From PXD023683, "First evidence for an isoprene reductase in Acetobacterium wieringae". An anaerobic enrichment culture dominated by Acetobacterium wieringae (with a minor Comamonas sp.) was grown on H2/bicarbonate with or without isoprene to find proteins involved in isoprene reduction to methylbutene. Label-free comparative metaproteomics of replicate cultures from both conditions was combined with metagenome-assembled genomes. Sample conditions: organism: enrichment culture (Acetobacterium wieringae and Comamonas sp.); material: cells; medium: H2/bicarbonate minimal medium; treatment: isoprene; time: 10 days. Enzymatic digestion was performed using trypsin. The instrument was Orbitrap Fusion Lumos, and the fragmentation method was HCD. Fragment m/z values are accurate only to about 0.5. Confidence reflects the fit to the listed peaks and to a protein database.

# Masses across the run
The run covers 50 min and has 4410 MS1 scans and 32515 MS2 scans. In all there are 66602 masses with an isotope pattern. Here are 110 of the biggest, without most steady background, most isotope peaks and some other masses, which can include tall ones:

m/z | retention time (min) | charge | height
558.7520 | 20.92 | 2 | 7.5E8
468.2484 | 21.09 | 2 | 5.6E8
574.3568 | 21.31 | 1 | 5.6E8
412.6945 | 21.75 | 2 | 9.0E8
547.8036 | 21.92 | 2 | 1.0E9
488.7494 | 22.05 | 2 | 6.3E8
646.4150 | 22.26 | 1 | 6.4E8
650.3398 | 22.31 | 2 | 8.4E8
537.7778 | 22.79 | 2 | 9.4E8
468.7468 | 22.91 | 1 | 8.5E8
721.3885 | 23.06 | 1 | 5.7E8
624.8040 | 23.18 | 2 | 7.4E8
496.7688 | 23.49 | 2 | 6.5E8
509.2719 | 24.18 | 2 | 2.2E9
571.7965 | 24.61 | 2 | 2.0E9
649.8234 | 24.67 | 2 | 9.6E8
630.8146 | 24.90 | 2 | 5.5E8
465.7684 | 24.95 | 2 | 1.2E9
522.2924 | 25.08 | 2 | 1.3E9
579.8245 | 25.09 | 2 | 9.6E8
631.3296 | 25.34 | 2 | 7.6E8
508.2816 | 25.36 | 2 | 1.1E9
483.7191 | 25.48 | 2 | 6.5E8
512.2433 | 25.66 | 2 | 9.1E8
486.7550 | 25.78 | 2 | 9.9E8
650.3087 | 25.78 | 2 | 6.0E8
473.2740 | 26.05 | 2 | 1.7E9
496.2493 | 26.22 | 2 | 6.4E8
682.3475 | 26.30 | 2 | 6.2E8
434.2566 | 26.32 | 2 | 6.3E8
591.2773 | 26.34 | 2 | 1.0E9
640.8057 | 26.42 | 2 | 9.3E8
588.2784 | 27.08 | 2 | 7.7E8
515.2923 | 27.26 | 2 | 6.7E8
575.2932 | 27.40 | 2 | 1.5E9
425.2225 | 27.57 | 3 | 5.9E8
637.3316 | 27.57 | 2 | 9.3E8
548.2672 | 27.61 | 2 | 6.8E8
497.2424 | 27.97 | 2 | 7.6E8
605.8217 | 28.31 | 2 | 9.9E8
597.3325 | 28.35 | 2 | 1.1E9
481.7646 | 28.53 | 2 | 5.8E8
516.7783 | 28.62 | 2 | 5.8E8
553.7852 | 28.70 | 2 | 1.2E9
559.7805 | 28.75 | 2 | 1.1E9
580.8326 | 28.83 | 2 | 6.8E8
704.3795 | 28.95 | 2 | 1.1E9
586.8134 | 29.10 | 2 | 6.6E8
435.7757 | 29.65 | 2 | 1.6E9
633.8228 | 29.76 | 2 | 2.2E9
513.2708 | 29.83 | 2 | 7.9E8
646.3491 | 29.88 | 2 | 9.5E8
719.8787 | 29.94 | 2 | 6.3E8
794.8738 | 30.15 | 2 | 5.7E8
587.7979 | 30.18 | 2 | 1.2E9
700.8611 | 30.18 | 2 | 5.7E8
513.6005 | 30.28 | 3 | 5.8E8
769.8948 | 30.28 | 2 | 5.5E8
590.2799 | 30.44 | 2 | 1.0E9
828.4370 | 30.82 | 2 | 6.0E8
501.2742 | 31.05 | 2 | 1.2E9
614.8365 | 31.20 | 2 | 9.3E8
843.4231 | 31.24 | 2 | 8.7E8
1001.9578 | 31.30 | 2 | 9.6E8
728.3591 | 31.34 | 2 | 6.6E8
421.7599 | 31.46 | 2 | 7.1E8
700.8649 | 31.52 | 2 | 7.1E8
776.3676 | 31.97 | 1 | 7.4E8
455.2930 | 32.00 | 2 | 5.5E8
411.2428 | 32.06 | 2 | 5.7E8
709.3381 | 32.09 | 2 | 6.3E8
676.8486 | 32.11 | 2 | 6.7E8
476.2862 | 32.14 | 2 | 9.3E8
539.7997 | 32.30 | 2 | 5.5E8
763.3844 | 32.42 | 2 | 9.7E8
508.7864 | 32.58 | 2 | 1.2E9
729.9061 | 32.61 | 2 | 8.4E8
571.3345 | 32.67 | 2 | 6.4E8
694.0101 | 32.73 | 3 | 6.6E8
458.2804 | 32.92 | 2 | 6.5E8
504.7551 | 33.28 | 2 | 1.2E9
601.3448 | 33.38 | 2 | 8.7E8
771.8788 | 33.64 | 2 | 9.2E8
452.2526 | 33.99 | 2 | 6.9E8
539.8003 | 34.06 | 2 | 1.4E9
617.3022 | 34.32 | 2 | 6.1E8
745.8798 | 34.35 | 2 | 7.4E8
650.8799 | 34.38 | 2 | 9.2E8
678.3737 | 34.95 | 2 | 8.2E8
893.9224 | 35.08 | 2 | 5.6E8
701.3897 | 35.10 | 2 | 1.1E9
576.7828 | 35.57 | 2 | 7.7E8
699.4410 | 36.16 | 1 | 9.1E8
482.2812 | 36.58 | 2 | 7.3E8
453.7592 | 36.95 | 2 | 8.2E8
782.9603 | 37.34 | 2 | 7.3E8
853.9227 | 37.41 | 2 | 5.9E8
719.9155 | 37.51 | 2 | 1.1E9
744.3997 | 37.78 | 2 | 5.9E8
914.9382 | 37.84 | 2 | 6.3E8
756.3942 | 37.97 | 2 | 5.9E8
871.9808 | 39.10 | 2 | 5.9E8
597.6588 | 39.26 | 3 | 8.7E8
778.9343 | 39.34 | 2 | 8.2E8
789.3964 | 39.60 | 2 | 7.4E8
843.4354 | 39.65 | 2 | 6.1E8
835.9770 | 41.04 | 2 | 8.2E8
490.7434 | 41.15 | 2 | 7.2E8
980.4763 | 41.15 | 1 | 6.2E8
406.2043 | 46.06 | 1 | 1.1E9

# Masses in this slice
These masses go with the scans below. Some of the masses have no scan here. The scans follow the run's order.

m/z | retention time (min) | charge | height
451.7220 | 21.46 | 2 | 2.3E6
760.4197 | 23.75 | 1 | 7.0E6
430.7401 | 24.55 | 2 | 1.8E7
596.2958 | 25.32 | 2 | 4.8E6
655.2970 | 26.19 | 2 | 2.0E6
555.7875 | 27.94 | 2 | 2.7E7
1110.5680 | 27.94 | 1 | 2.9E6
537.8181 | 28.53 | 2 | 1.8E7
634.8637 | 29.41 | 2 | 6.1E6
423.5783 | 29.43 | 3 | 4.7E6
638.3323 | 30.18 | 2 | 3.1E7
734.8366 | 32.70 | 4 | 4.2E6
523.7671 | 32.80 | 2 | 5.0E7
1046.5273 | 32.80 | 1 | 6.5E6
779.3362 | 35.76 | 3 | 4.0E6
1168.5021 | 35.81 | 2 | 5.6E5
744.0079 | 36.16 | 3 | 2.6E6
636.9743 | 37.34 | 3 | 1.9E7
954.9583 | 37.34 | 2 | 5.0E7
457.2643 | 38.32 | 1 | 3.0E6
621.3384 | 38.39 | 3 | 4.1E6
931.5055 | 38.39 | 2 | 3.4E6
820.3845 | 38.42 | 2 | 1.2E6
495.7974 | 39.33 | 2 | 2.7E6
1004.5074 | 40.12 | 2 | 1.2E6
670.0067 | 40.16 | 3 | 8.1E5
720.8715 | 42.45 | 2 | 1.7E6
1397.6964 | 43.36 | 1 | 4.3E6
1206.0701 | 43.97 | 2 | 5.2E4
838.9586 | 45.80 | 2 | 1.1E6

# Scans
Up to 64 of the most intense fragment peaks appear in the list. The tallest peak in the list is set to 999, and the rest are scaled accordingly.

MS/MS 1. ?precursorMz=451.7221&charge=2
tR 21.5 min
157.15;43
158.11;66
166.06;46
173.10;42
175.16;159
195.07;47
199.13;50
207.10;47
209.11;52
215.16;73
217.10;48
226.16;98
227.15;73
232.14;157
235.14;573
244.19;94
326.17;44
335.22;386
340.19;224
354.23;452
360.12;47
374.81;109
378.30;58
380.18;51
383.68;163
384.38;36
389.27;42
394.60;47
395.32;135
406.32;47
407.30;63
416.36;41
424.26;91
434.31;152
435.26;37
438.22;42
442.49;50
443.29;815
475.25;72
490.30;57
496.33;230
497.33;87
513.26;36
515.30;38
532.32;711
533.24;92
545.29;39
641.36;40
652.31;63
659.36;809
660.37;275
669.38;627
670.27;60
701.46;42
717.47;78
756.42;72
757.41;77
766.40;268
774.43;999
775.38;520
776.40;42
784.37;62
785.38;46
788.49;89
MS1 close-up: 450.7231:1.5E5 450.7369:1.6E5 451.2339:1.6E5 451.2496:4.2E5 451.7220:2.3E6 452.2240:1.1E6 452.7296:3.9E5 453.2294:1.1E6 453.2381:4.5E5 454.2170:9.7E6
Best candidate: KDYTYGR, good, 95%
Peak labels: 175.16 y1 +R, 232.14 y2 +G, 395.32 y3 +Y, 496.33 y4 +T, 659.36 y5 +Y, 774.43 y6 +D, 244.19 b2 +KD, 407.30 b3 +Y, 157.15 y1-H2O, 158.11 y1-NH3, 215.16 y2-NH3, 378.30 y3-NH3, 641.36 y5-H2O, 756.42 y6-H2O, 757.41 y6-NH3, 226.16 b2-H2O, 389.27 b3-H2O, 490.30 b4-H2O, 497.33 y4 isotope, 660.37 y5 isotope, 775.38 y6 isotope

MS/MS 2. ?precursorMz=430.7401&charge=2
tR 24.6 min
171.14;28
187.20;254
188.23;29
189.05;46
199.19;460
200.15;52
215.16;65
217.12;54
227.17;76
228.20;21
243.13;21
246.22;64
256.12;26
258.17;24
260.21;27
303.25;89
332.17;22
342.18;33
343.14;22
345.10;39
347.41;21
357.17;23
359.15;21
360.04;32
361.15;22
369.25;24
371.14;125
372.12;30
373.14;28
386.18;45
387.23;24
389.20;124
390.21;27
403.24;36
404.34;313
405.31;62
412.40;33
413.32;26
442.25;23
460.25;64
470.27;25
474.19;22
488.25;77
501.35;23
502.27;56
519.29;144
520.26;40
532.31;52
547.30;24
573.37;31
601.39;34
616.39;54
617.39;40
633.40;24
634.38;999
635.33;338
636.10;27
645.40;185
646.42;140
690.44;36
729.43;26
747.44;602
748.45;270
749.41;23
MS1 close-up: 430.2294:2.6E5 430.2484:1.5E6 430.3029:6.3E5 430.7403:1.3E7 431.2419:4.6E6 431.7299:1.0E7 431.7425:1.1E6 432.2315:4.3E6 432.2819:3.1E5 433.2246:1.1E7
Best candidate: IIDDTGVK, good, 95%
Peak labels: 246.22 y2 +VK, 303.25 y3 +G, 404.34 y4 +T, 519.29 y5 +D, 634.38 y6 +D, 747.44 y7 +I, 227.17 b2 +II, 342.18 b3 +D, 501.35 y5-H2O, 502.27 y5-NH3, 616.39 y6-H2O, 729.43 y7-H2O, 199.19 a2, 405.31 y4 isotope, 520.26 y5 isotope, 635.33 y6 isotope, 748.45 y7 isotope

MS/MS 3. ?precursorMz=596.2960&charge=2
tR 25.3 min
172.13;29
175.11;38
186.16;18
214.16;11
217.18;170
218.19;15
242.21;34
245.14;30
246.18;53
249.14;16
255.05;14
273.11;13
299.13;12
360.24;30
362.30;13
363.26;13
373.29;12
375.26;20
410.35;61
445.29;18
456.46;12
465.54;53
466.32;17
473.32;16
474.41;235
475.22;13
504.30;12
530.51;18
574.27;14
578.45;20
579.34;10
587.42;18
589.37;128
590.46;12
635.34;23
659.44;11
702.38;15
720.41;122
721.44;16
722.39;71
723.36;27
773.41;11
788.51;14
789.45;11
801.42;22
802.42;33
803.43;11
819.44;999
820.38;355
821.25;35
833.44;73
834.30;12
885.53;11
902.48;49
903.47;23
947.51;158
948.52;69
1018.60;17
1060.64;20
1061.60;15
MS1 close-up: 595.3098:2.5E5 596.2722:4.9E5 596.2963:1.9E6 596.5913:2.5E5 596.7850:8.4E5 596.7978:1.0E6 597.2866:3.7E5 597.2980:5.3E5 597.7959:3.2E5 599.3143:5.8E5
Best candidate: MIKPSMEEAR, firm, 99%
Peak labels: 175.11 y1 +R, 246.18 y2 +A, 635.34 y5 +MEE, 722.39 y6 +S, 819.44 y7 +P, 410.35 y7 2+, 947.51 y8 +K, 474.41 y8 2+, 1060.64 y9 +I, 245.14 b2 +MI, 801.42 y7-H2O, 802.42 y7-NH3, 217.18 a2, 723.36 y6 isotope, 803.43 y7-NH3 isotope, 820.38 y7 isotope, 948.52 y8 isotope, 1061.60 y9 isotope

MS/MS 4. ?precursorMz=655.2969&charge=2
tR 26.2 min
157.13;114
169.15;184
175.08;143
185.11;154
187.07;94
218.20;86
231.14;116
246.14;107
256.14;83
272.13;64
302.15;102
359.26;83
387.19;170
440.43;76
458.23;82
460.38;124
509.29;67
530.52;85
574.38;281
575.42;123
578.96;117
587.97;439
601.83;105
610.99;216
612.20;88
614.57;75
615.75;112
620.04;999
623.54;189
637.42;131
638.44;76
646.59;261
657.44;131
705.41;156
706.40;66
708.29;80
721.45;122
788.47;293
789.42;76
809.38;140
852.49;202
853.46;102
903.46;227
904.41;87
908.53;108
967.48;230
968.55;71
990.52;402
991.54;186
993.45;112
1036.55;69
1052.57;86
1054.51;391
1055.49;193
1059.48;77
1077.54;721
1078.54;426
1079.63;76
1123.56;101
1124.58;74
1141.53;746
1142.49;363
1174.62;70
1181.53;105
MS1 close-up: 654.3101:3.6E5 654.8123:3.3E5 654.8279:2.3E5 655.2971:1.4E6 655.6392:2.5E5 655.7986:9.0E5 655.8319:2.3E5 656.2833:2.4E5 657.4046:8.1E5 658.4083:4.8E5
Best candidate: APSSDM[Oxidation]MNTLAR, tentative, 55%; else APSSDMM[Oxidation]NTLAR, tentative, 45%
Too few site-determining ions to place the modification firmly.
Peak labels, assuming the first: 175.08 y1 +R, 246.14 y2 +A, 359.26 y3 +L, 460.38 y4 +T, 574.38 y5 +N, 705.41 y6 +M, 852.49 y7 +M[Oxidation], 967.48 y8 +D, 1054.51 y9 +S, 1141.53 y10 +S, 620.04 y11 2+ +P, 169.15 b2 +AP, 256.14 b3 +S, 458.23 b5 +SD, 157.13 y1-H2O, 1123.56 y10-H2O, 708.29 a7, 646.59 precursor-H2O 2+, 575.42 y5 isotope, 706.40 y6 isotope, 853.46 y7 isotope, 968.55 y8 isotope, 1055.49 y9 isotope, 1142.49 y10 isotope

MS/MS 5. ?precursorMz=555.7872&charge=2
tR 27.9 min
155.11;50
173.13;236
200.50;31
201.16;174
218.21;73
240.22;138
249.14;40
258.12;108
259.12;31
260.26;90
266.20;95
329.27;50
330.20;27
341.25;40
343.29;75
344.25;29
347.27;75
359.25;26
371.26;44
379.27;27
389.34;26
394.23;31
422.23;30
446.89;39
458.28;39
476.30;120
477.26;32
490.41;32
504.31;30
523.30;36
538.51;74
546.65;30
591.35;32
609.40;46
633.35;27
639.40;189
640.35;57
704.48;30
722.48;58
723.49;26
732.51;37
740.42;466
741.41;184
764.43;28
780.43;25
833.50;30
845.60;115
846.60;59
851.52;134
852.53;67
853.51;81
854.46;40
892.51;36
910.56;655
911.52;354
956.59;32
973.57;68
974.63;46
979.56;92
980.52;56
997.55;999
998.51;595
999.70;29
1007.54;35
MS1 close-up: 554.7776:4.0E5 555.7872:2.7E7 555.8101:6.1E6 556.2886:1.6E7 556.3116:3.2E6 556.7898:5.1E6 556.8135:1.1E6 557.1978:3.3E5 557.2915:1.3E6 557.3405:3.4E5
Best candidate: ISGLTYEEAK, firm, 99%
Peak labels: 218.21 y2 +AK, 347.27 y3 +E, 476.30 y4 +E, 639.40 y5 +Y, 740.42 y6 +T, 853.51 y7 +L, 910.56 y8 +G, 997.55 y9 +S, 201.16 b2 +IS, 258.12 b3 +G, 371.26 b4 +L, 764.43 b7 +TYE, 329.27 y3-H2O, 458.28 y4-H2O, 722.48 y6-H2O, 892.51 y8-H2O, 979.56 y9-H2O, 240.22 b3-H2O, 173.13 a2, 343.29 a4, 477.26 y4 isotope, 640.35 y5 isotope, 723.49 y6-H2O isotope, 741.41 y6 isotope, 854.46 y7 isotope, 911.52 y8 isotope, 998.51 y9 isotope

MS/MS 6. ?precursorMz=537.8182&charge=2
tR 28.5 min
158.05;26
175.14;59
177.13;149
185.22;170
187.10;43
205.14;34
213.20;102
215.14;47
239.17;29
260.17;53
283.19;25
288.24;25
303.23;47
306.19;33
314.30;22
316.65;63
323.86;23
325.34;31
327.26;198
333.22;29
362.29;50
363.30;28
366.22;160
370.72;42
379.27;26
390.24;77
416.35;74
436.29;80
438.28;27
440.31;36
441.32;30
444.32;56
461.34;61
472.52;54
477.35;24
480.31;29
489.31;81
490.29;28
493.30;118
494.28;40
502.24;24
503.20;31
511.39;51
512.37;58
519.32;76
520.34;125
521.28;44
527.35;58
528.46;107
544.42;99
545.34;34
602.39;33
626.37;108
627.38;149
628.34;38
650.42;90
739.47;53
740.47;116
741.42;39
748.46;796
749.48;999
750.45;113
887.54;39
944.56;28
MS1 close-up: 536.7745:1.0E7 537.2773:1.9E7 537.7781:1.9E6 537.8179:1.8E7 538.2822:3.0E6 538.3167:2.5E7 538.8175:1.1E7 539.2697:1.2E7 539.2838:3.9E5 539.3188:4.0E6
Best candidate: LVIFGEGALR, good, 85%; else another sequence or form, speculative, 15%
Peak labels: 175.14 y1 +R, 288.24 y2 +L, 416.35 y4 +GA, 602.39 y6 +GE, 749.48 y7 +F, 213.20 b2 +LV, 527.35 y5-H2O, 366.22 y7-H2O 2+, 944.56 y9-NH3, 512.37 b5-H2O, 185.22 a2, 750.45 y7 isotope

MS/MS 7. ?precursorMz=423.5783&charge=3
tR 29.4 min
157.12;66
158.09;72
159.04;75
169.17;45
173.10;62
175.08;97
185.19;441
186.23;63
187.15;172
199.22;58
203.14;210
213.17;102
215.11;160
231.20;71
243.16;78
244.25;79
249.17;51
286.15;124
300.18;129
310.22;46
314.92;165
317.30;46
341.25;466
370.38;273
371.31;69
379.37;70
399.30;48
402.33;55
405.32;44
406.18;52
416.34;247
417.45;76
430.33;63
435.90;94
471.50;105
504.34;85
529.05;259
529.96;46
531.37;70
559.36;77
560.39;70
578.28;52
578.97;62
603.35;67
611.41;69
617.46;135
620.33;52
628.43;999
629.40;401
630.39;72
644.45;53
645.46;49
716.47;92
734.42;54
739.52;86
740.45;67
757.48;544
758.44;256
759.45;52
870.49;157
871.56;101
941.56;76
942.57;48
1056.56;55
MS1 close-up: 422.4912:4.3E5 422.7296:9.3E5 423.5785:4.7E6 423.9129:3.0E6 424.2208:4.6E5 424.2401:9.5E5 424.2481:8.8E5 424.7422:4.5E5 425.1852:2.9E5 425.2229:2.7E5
Best candidate: IVDAIEPDKLR, firm, 99%
Peak labels: 175.08 y1 +R, 416.34 y3 +KL, 531.37 y4 +D, 628.43 y5 +P, 314.92 y5 2+, 757.48 y6 +E, 379.37 y6 2+, 870.49 y7 +I, 435.90 y7 2+, 941.56 y8 +A, 471.50 y8 2+, 1056.56 y9 +D, 529.05 y9 2+, 578.28 y10 2+ +V, 213.17 b2 +IV, 157.12 y1-H2O, 158.09 y1-NH3, 611.41 y5-NH3, 310.22 b3-H2O, 185.19 a2, 300.18 a3, 417.45 y3 isotope, 629.40 y5 isotope, 758.44 y6 isotope, 871.56 y7 isotope, 942.57 y8 isotope

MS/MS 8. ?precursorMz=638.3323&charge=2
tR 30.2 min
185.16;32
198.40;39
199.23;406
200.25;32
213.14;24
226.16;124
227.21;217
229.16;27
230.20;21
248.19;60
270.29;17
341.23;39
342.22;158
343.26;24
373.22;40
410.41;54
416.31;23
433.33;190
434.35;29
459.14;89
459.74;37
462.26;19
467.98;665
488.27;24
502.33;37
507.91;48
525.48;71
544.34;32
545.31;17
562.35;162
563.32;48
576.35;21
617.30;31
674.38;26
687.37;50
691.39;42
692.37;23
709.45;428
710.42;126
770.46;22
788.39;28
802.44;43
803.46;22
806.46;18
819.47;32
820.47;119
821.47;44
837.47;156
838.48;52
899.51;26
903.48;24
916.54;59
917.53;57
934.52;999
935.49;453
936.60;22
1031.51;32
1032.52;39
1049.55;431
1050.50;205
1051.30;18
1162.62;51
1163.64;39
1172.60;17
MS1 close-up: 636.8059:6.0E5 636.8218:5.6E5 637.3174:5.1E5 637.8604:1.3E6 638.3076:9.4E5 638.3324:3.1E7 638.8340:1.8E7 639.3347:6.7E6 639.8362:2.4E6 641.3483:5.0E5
Best candidate: LLDPQFEGQTK, firm, 99%
Peak labels: 248.19 y2 +TK, 433.33 y4 +GQ, 562.35 y5 +E, 709.45 y6 +F, 837.47 y7 +Q, 934.52 y8 +P, 467.98 y8 2+, 1049.55 y9 +D, 525.48 y9 2+, 1162.62 y10 +L, 227.21 b2 +LL, 342.22 b3 +D, 416.31 y4-NH3, 544.34 y5-H2O, 691.39 y6-H2O, 819.47 y7-H2O, 820.47 y7-NH3, 916.54 y8-H2O, 1031.51 y9-H2O, 1032.52 y9-NH3, 199.23 a2, 434.35 y4 isotope, 563.32 y5 isotope, 710.42 y6 isotope, 821.47 y7-NH3 isotope, 838.48 y7 isotope, 935.49 y8 isotope, 1050.50 y9 isotope, 1163.64 y10 isotope

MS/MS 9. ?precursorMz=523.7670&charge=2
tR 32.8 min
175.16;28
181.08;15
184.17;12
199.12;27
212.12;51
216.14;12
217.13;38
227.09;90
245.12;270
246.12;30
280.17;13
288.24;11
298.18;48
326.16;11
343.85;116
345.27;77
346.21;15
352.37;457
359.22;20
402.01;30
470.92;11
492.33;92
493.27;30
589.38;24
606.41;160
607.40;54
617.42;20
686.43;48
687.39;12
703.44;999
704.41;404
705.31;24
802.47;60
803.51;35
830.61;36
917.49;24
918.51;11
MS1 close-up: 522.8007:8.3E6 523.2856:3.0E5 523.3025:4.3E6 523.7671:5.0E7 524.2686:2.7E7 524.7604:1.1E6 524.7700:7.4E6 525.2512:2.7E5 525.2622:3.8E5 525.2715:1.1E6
Best candidate: EDVPNFGLR, firm, 99%
Peak labels: 175.16 y1 +R, 288.24 y2 +L, 345.27 y3 +G, 492.33 y4 +F, 606.41 y5 +N, 703.44 y6 +P, 352.37 y6 2+, 802.47 y7 +V, 402.01 y7 2+, 917.49 y8 +D, 245.12 b2 +ED, 589.38 y5-NH3, 686.43 y6-NH3, 227.09 b2-H2O, 326.16 b3-H2O, 217.13 a2, 493.27 y4 isotope, 607.40 y5 isotope, 687.39 y6-NH3 isotope, 704.41 y6 isotope, 803.51 y7 isotope, 918.51 y8 isotope

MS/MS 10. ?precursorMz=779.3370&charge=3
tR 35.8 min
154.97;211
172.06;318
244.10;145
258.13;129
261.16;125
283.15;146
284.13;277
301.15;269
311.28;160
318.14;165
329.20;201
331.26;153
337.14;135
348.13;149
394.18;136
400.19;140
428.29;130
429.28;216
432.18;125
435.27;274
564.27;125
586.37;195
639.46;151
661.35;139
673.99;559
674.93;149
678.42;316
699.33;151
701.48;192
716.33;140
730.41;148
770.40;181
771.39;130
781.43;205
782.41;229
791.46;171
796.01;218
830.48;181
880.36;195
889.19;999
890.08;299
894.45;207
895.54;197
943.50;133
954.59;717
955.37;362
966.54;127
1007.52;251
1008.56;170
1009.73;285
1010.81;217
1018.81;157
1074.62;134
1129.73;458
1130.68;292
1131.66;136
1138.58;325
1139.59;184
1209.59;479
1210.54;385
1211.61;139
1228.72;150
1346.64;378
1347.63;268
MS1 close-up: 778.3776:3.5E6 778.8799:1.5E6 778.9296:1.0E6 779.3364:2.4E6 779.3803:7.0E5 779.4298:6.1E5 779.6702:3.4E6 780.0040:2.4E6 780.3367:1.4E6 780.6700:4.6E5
Best candidate: GNEQMGEMLHAMSEINESSNK, firm, 99%
Peak labels: 261.16 y2 +NK, 348.13 y3 +S, 435.27 y4 +S, 564.27 y5 +E, 678.42 y6 +N, 791.46 y7 +I, 1007.52 y9 +SE, 1138.58 y10 +M, 1209.59 y11 +A, 1346.64 y12 +H, 673.99 y12 2+, 730.41 y13 2+ +L, 796.01 y14 2+ +M, 889.19 y16 2+ +GE, 954.59 y17 2+ +M, 1018.81 y18 2+ +Q, 172.06 b2 +GN, 301.15 b3 +E, 429.28 b4 +Q, 661.35 y6-NH3, 283.15 b3-H2O, 284.13 b3-NH3, 1008.56 y9 isotope, 1139.59 y10 isotope, 1210.54 y11 isotope, 1347.63 y12 isotope

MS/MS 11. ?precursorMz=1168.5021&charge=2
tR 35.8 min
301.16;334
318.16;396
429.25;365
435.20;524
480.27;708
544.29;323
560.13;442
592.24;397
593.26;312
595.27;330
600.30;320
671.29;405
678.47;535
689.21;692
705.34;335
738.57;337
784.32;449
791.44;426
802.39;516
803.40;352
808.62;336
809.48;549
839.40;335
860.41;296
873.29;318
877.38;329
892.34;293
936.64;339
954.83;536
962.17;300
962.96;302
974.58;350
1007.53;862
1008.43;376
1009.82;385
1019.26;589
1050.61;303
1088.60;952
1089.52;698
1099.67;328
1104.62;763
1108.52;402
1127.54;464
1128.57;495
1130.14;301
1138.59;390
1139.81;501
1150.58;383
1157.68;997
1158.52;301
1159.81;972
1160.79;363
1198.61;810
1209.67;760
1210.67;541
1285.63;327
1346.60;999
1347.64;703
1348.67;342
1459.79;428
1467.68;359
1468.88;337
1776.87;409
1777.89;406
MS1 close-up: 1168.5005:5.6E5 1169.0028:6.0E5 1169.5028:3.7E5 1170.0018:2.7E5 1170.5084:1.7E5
Same neutral mass as scan 10, at another charge and at about the same time. The peaks in common include that scan's y4, y6, y7, y9, y10, y11, y12 and y17 2+.
Best candidate: GNEQMGEMLHAMSEINESSNK, firm, 99%
Peak labels: 435.20 y4, 678.47 y6 +NE, 791.44 y7 +I, 1007.53 y9 +SE, 1138.59 y10 +M, 1209.67 y11 +A, 1346.60 y12 +H, 1459.79 y13 +L, 1776.87 y16 +GEM, 954.83 y17 2+ +M, 301.16 b3 +GNE, 429.25 b4 +Q, 560.13 b5 +M, 877.38 b8 +GEM, 1127.54 b10 +LH, 1198.61 b11 +A, 860.41 b8-NH3, 1159.81 precursor-H2O 2+, 1008.43 y9 isotope, 1210.67 y11 isotope, 1347.64 y12 isotope, 1777.89 y16 isotope

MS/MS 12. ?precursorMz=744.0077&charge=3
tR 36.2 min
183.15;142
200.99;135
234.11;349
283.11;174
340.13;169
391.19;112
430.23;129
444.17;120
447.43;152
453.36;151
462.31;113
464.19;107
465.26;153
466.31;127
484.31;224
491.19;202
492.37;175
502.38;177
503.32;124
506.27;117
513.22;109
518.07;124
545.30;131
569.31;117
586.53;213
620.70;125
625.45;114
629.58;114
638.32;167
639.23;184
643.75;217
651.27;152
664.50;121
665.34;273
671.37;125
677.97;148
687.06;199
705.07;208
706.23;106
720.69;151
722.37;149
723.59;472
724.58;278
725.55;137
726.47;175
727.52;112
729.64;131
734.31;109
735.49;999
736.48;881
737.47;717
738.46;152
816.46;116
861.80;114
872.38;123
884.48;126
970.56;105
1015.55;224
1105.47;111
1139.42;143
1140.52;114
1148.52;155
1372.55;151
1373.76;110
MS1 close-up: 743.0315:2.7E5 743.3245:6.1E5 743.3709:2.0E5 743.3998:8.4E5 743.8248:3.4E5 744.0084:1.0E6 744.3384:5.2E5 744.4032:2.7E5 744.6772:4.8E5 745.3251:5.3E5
Best candidate: YFPLFVEGEGGEAYESGHNK, tentative, 50%; else another sequence or form, tentative, 50%
Peak labels: 671.37 y6, 453.36 y8 2+ +AY, 1148.52 y11 +GGE, 639.23 y12 2+ +E, 1139.42 b10, 816.46 y7-H2O, 723.59 y14-H2O 2+, 283.11 a2, 1140.52 b10 isotope

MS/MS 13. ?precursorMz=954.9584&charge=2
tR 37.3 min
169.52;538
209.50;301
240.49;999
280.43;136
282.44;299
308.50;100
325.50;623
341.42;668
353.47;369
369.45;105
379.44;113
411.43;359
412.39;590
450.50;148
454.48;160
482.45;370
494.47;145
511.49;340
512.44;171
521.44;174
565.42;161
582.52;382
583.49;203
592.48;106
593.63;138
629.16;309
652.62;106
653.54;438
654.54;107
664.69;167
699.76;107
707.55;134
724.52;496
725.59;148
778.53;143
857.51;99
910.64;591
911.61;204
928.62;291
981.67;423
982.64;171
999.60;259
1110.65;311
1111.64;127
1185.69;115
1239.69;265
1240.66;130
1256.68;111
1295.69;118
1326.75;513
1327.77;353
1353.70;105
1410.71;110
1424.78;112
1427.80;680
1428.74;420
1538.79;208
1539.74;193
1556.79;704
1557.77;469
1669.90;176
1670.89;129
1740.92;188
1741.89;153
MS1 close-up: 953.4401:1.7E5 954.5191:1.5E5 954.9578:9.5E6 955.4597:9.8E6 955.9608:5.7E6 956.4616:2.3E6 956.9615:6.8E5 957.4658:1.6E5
Best candidate: APAIETSEEAWAAAVAHAN, firm, 99%
Peak labels: 341.42 y3 +HAN, 412.39 y4 +A, 511.49 y5 +V, 582.52 y6 +A, 653.54 y7 +A, 724.52 y8 +A, 910.64 y9 +W, 981.67 y10 +A, 1110.65 y11 +E, 1239.69 y12 +E, 1326.75 y13 +S, 1427.80 y14 +T, 1556.79 y15 +E, 1669.90 y16 +I, 1740.92 y17 +A, 240.49 b3 +APA, 353.47 b4 +I, 482.45 b5 +E, 583.49 b6 +T, 928.62 b9 +SEE, 999.60 b10 +A, 1185.69 b11 +W, 1256.68 b12 +A, 494.47 y5-NH3, 707.55 y8-NH3, 1410.71 y14-NH3, 1538.79 y15-H2O, 652.62 b7-H2O, 454.48 a5, 565.42 y6-NH3 or b6-H2O, 654.54 y7 isotope, 725.59 y8 isotope, 911.61 y9 isotope, 982.64 y10 isotope, 1111.64 y11 isotope, 1240.66 y12 isotope, 1428.74 y14 isotope, 1539.74 y15-H2O isotope, 1557.77 y15 isotope, 1670.89 y16 isotope, 1741.89 y17 isotope

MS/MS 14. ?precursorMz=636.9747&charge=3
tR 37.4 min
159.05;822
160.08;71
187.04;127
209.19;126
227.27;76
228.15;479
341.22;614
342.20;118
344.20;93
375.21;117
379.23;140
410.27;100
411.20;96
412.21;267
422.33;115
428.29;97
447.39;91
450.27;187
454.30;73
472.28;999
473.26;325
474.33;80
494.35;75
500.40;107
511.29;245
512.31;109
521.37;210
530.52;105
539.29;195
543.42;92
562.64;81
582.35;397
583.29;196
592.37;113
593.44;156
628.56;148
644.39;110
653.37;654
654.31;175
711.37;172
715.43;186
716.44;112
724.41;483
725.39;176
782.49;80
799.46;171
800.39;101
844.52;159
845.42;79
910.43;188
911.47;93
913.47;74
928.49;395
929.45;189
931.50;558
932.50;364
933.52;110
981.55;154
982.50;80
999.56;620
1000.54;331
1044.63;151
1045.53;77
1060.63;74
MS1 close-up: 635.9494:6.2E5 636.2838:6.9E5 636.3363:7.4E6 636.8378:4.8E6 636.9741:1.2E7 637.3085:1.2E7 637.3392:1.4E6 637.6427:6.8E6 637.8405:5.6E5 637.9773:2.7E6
Same neutral mass as scan 13, at another charge and at about the same time. Shared peaks include that scan's b10, y3, y4, y5, y6, y7, y8 and y10.
Best candidate: APAIETSEEAWAAAVAHAN, firm, 99%
Peak labels: 341.22 y3 +HAN, 412.21 y4 +A, 511.29 y5 +V, 582.35 y6 +A, 653.37 y7 +A, 724.41 y8 +A, 981.55 y10 +AW, 799.46 b8, 928.49 b9 +E, 999.56 b10 +A, 500.40 b10 2+, 593.44 b11 2+ +W, 494.35 y5-NH3, 844.52 b17-H2O 2+, 454.30 a5, 159.05 imm. W, 512.31 y5 isotope, 654.31 y7 isotope, 725.39 y8 isotope, 800.39 b8 isotope, 929.45 b9 isotope, 982.50 y10 isotope, 1000.54 b10 isotope

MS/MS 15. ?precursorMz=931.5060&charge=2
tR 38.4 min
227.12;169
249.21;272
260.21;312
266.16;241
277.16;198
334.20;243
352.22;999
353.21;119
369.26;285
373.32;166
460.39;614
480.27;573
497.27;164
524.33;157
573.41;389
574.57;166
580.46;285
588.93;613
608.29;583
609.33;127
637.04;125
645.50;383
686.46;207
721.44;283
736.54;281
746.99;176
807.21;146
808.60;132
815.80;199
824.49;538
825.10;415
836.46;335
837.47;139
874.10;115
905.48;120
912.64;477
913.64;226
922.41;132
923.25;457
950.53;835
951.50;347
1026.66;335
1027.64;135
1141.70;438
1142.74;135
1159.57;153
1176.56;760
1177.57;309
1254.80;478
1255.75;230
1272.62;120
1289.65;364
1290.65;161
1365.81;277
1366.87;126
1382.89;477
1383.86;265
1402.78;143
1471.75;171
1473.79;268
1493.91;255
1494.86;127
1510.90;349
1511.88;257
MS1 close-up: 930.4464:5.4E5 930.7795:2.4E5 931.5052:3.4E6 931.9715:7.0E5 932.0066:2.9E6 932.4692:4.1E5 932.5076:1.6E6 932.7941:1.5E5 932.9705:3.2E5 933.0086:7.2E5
Best candidate: DVHQQLDNPEIISLLK, firm, 99%
Peak labels: 260.21 y2 +LK, 373.32 y3 +L, 460.39 y4 +S, 573.41 y5 +I, 686.46 y6 +I, 912.64 y8 +PE, 1026.66 y9 +N, 1141.70 y10 +D, 1254.80 y11 +L, 1382.89 y12 +Q, 1510.90 y13 +Q, 824.49 y14 2+ +H, 874.10 y15 2+ +V, 352.22 b3 +DVH, 480.27 b4 +Q, 608.29 b5 +Q, 721.44 b6 +L, 836.46 b7 +D, 950.53 b8 +N, 524.33 b9 2+ +P, 1176.56 b10 +E, 588.93 b10 2+, 1289.65 b11 +I, 645.50 b11 2+, 1402.78 b12 +I, 1365.81 y12-NH3, 1493.91 y13-NH3, 746.99 y13-H2O 2+, 334.20 b3-H2O, 1159.57 b10-NH3, 1272.62 b11-NH3, 1471.75 b13-H2O, 353.21 b3 isotope, 574.57 y5 isotope, 609.33 b5 isotope, 837.47 b7 isotope, 913.64 y8 isotope, 951.50 b8 isotope, 1027.64 y9 isotope, 1142.74 y10 isotope, 1177.57 b10 isotope, 1255.75 y11 isotope, 1290.65 b11 isotope, 1366.87 y12-NH3 isotope, 1383.86 y12 isotope, 1494.86 y13-NH3 isotope, 1511.88 y13 isotope

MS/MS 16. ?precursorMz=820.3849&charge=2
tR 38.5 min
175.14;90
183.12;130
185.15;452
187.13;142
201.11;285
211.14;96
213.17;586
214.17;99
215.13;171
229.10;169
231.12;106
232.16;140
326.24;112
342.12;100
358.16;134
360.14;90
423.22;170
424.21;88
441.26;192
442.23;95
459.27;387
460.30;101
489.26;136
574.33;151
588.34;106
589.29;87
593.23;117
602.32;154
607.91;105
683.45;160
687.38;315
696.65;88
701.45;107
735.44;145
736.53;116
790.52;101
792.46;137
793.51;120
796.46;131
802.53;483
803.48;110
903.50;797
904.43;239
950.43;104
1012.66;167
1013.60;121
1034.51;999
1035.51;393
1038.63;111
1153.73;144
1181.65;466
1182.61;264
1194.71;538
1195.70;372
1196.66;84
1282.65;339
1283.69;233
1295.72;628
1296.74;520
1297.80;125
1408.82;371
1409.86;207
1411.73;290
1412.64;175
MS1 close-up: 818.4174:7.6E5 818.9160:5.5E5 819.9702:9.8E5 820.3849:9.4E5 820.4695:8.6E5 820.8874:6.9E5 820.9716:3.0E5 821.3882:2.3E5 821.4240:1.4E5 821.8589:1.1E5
Best candidate: EVETFMTDLDNIGR, firm, 99%
Peak labels: 175.14 y1 +R, 232.16 y2 +G, 574.33 y5 +DNI, 687.38 y6 +L, 802.53 y7 +D, 903.50 y8 +T, 1034.51 y9 +M, 1181.65 y10 +F, 1282.65 y11 +T, 1411.73 y12 +E, 229.10 b2 +EV, 358.16 b3 +E, 1295.72 b11, 1408.82 b12 +I, 215.13 y2-NH3, 211.14 b2-H2O, 588.34 b5-H2O, 201.11 a2, 441.26 b4-H2O or y4-H2O, 459.27 y4 or b4, 803.48 y7 isotope, 904.43 y8 isotope, 1035.51 y9 isotope, 1182.61 y10 isotope, 1283.69 y11 isotope, 1296.74 b11 isotope, 1409.86 b12 isotope, 1412.64 y12 isotope

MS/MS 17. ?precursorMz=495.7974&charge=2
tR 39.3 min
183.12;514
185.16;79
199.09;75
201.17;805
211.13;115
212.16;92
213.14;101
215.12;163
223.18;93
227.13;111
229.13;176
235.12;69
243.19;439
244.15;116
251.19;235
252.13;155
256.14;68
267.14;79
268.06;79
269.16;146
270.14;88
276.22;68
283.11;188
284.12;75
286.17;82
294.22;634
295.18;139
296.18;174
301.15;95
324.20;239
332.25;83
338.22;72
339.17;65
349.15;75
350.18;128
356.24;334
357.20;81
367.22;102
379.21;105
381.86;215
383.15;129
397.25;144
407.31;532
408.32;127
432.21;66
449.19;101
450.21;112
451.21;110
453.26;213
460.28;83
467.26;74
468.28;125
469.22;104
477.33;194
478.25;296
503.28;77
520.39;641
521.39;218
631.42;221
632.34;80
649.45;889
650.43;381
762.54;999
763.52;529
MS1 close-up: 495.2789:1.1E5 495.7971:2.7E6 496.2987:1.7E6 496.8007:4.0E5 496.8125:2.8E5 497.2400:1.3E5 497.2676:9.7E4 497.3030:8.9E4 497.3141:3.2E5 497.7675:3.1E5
Best candidate: EVLEILFK, good, 95%
Peak labels: 294.22 y2 +FK, 407.31 y3 +L, 520.39 y4 +I, 649.45 y5 +E, 762.54 y6 +L, 381.86 y6 2+, 229.13 b2 +EV, 276.22 y2-H2O, 503.28 y4-NH3, 631.42 y5-H2O, 211.13 b2-H2O, 324.20 b3-H2O, 453.26 b4-H2O, 201.17 a2, 408.32 y3 isotope, 521.39 y4 isotope, 650.43 y5 isotope, 763.52 y6 isotope

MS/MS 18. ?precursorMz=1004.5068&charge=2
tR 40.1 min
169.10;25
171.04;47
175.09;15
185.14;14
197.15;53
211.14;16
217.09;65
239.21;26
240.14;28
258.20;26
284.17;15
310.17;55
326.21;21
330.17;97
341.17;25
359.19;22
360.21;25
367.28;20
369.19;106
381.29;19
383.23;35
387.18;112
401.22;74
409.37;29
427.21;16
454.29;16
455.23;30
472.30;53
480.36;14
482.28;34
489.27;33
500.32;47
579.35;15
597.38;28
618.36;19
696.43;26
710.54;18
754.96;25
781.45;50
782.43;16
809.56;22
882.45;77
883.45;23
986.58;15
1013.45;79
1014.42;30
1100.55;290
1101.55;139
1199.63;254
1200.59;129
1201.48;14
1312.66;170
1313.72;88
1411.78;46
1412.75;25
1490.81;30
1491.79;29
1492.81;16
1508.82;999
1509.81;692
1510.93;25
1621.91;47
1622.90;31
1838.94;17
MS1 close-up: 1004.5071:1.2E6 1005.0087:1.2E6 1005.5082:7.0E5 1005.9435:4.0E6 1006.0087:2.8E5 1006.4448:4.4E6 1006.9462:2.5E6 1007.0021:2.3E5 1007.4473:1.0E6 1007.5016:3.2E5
Best candidate: AVSELPVIVSMTYEENAR, firm, 99%
Peak labels: 175.09 y1 +R, 360.21 y3 +NA, 489.27 y4 +E, 618.36 y5 +E, 781.45 y6 +Y, 882.45 y7 +T, 1013.45 y8 +M, 1100.55 y9 +S, 1199.63 y10 +V, 1312.66 y11 +I, 1411.78 y12 +V, 1508.82 y13 +P, 754.96 y13 2+, 1621.91 y14 +L, 171.04 b2 +AV, 258.20 b3 +S, 387.18 b4 +E, 500.32 b5 +L, 597.38 b6 +P, 696.43 b7 +V, 809.56 b8 +I, 1490.81 y13-H2O, 240.14 b3-H2O, 369.19 b4-H2O, 482.28 b5-H2O, 579.35 b6-H2O, 359.19 a4, 782.43 y6 isotope, 883.45 y7 isotope, 1014.42 y8 isotope, 1101.55 y9 isotope, 1200.59 y10 isotope, 1313.72 y11 isotope, 1412.75 y12 isotope, 1509.81 y13 isotope, 1622.90 y14 isotope

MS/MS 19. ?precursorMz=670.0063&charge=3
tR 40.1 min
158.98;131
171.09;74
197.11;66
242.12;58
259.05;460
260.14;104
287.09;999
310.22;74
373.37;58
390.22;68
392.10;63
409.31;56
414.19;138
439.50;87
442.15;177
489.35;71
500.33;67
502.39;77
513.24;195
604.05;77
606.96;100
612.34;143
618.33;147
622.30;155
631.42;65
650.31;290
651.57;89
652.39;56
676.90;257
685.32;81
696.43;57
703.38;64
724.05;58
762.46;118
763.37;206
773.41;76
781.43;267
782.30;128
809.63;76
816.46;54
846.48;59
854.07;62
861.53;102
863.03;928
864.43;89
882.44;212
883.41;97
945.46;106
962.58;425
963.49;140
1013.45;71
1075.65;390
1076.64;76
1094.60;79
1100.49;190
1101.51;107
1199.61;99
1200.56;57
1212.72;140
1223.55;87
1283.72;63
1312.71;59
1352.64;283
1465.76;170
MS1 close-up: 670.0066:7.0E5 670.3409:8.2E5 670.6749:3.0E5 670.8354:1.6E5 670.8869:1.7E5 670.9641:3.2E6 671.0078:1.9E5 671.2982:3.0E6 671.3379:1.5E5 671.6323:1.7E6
The same neutral mass as scan 18, in a different charge state and at about the same time. The peaks in common include that scan's b8, y5, y6, y7, y8, y9, y10 and y11.
Best candidate: AVSELPVIVSMTYEENAR, good, 90%
Peak labels: 618.33 y5, 781.43 y6 +Y, 882.44 y7 +T, 1013.45 y8 +M, 1100.49 y9 +S, 1199.61 y10 +V, 1312.71 y11 +I, 171.09 b2 +AV, 500.33 b5 +SEL, 696.43 b7 +PV, 809.63 b8 +I, 763.37 y6-H2O, 864.43 y7-H2O, 782.30 y6 isotope, 883.41 y7 isotope, 1101.51 y9 isotope, 1200.56 y10 isotope

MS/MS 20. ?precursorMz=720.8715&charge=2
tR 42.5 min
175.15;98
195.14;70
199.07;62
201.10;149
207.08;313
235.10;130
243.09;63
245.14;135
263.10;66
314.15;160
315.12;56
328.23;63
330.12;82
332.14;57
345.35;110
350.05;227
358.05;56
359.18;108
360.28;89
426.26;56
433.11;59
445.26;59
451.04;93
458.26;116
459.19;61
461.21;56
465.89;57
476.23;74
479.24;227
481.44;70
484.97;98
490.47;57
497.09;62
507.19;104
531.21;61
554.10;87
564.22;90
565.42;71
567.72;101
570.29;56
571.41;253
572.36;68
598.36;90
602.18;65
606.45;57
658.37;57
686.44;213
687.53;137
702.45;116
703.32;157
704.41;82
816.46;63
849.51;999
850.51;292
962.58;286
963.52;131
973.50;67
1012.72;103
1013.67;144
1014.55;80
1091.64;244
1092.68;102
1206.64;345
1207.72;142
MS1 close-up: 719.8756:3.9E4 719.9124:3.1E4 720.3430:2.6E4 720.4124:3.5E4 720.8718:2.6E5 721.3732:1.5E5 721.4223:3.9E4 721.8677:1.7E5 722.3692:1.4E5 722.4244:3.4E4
Best candidate: SFDEIYDLIAVR, firm, 99%
Peak labels: 175.15 y1 +R, 345.35 y3 +AV, 458.26 y4 +I, 571.41 y5 +L, 686.44 y6 +D, 849.51 y7 +Y, 962.58 y8 +I, 1091.64 y9 +E, 1206.64 y10 +D, 235.10 b2 +SF, 350.05 b3 +D, 479.24 b4 +E, 328.23 y3-NH3, 332.14 b3-H2O, 461.21 b4-H2O, 207.08 a2, 564.22 a5, 572.36 y5 isotope, 850.51 y7 isotope, 963.52 y8 isotope, 1092.68 y9 isotope, 1207.72 y10 isotope

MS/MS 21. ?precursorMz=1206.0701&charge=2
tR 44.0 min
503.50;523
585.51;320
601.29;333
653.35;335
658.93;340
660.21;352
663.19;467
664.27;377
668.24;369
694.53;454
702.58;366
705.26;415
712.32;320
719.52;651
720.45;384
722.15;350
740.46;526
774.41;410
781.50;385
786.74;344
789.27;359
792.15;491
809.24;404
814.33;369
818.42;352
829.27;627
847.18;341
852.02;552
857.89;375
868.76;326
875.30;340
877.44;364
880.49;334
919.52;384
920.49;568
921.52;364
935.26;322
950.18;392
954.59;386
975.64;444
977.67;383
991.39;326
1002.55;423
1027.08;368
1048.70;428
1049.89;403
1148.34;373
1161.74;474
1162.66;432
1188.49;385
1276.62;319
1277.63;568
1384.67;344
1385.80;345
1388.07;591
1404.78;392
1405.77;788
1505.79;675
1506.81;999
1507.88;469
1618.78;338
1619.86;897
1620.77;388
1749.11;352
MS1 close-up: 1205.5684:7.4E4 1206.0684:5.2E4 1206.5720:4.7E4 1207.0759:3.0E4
Best candidate: AFEDEAELTQDIETVTDNLTR picked at isotope +1, firm, 99%
Peak labels: 503.50 y4, 719.52 y6 +TD, 818.42 y7 +V, 919.52 y8 +T, 1048.70 y9 +E, 1161.74 y10 +I, 1276.62 y11 +D, 1404.78 y12 +Q, 1505.79 y13 +T, 1618.78 y14 +L, 663.19 b6, 774.41 b7-H2O, 720.45 y6 isotope, 1162.66 y10 isotope

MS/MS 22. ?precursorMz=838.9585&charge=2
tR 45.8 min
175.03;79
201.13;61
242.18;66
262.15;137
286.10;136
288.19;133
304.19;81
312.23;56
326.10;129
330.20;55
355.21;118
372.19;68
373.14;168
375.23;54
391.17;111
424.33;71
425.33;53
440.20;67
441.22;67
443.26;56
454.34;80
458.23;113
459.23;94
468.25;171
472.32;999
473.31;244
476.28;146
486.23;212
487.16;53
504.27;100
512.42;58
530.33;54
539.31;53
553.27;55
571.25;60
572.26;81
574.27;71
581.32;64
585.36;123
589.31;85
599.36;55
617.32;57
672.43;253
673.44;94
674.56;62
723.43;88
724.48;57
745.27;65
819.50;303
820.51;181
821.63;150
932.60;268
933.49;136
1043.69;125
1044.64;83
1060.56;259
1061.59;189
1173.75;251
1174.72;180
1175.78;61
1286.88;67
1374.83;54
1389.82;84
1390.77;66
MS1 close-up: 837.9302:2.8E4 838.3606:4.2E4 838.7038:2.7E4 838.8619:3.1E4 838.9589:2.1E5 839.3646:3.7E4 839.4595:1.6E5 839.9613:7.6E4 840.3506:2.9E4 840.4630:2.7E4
Best candidate: SSESLLQLFSLPLDK, firm, 99%
Peak labels: 262.15 y2 +DK, 375.23 y3 +L, 472.32 y4 +P, 585.36 y5 +L, 672.43 y6 +S, 819.50 y7 +F, 932.60 y8 +L, 1060.56 y9 +Q, 1173.75 y10 +L, 1286.88 y11 +L, 175.03 b2 +SS, 304.19 b3 +E, 391.17 b4 +S, 504.27 b5 +L, 617.32 b6 +L, 745.27 b7 +Q, 454.34 y4-H2O, 1043.69 y9-NH3, 286.10 b3-H2O, 373.14 b4-H2O, 486.23 b5-H2O, 599.36 b6-H2O, 476.28 a5, 589.31 a6, 473.31 y4 isotope, 487.16 b5-H2O isotope, 673.44 y6 isotope, 820.51 y7 isotope, 933.49 y8 isotope, 1044.64 y9-NH3 isotope, 1061.59 y9 isotope, 1174.72 y10 isotope

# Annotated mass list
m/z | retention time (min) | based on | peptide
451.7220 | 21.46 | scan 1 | KDYTYGR
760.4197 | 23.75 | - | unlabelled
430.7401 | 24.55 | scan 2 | IIDDTGVK
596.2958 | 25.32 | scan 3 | MIKPSMEEAR
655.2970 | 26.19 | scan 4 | APSSDM[Oxidation]MNTLAR (site uncertain)
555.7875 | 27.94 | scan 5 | ISGLTYEEAK
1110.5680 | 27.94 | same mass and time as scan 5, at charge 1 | ISGLTYEEAK
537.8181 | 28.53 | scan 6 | LVIFGEGALR
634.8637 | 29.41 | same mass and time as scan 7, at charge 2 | IVDAIEPDKLR
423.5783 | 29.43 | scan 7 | IVDAIEPDKLR
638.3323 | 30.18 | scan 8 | LLDPQFEGQTK
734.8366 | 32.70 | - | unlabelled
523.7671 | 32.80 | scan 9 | EDVPNFGLR
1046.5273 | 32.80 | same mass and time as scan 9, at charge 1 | EDVPNFGLR
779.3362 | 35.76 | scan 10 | GNEQMGEMLHAMSEINESSNK
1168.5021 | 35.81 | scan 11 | GNEQMGEMLHAMSEINESSNK
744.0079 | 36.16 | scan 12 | YFPLFVEGEGGEAYESGHNK (only a guess)
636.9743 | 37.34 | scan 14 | APAIETSEEAWAAAVAHAN
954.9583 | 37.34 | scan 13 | APAIETSEEAWAAAVAHAN
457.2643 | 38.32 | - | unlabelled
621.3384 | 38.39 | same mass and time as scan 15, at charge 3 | DVHQQLDNPEIISLLK
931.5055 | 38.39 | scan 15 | DVHQQLDNPEIISLLK
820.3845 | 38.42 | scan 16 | EVETFMTDLDNIGR
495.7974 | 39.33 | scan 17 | EVLEILFK
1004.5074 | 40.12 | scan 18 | AVSELPVIVSMTYEENAR
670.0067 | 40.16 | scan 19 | AVSELPVIVSMTYEENAR
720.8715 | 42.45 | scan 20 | SFDEIYDLIAVR
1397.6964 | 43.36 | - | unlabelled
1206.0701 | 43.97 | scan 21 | AFEDEAELTQDIETVTDNLTR picked at isotope +1
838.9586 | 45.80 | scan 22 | SSESLLQLFSLPLDK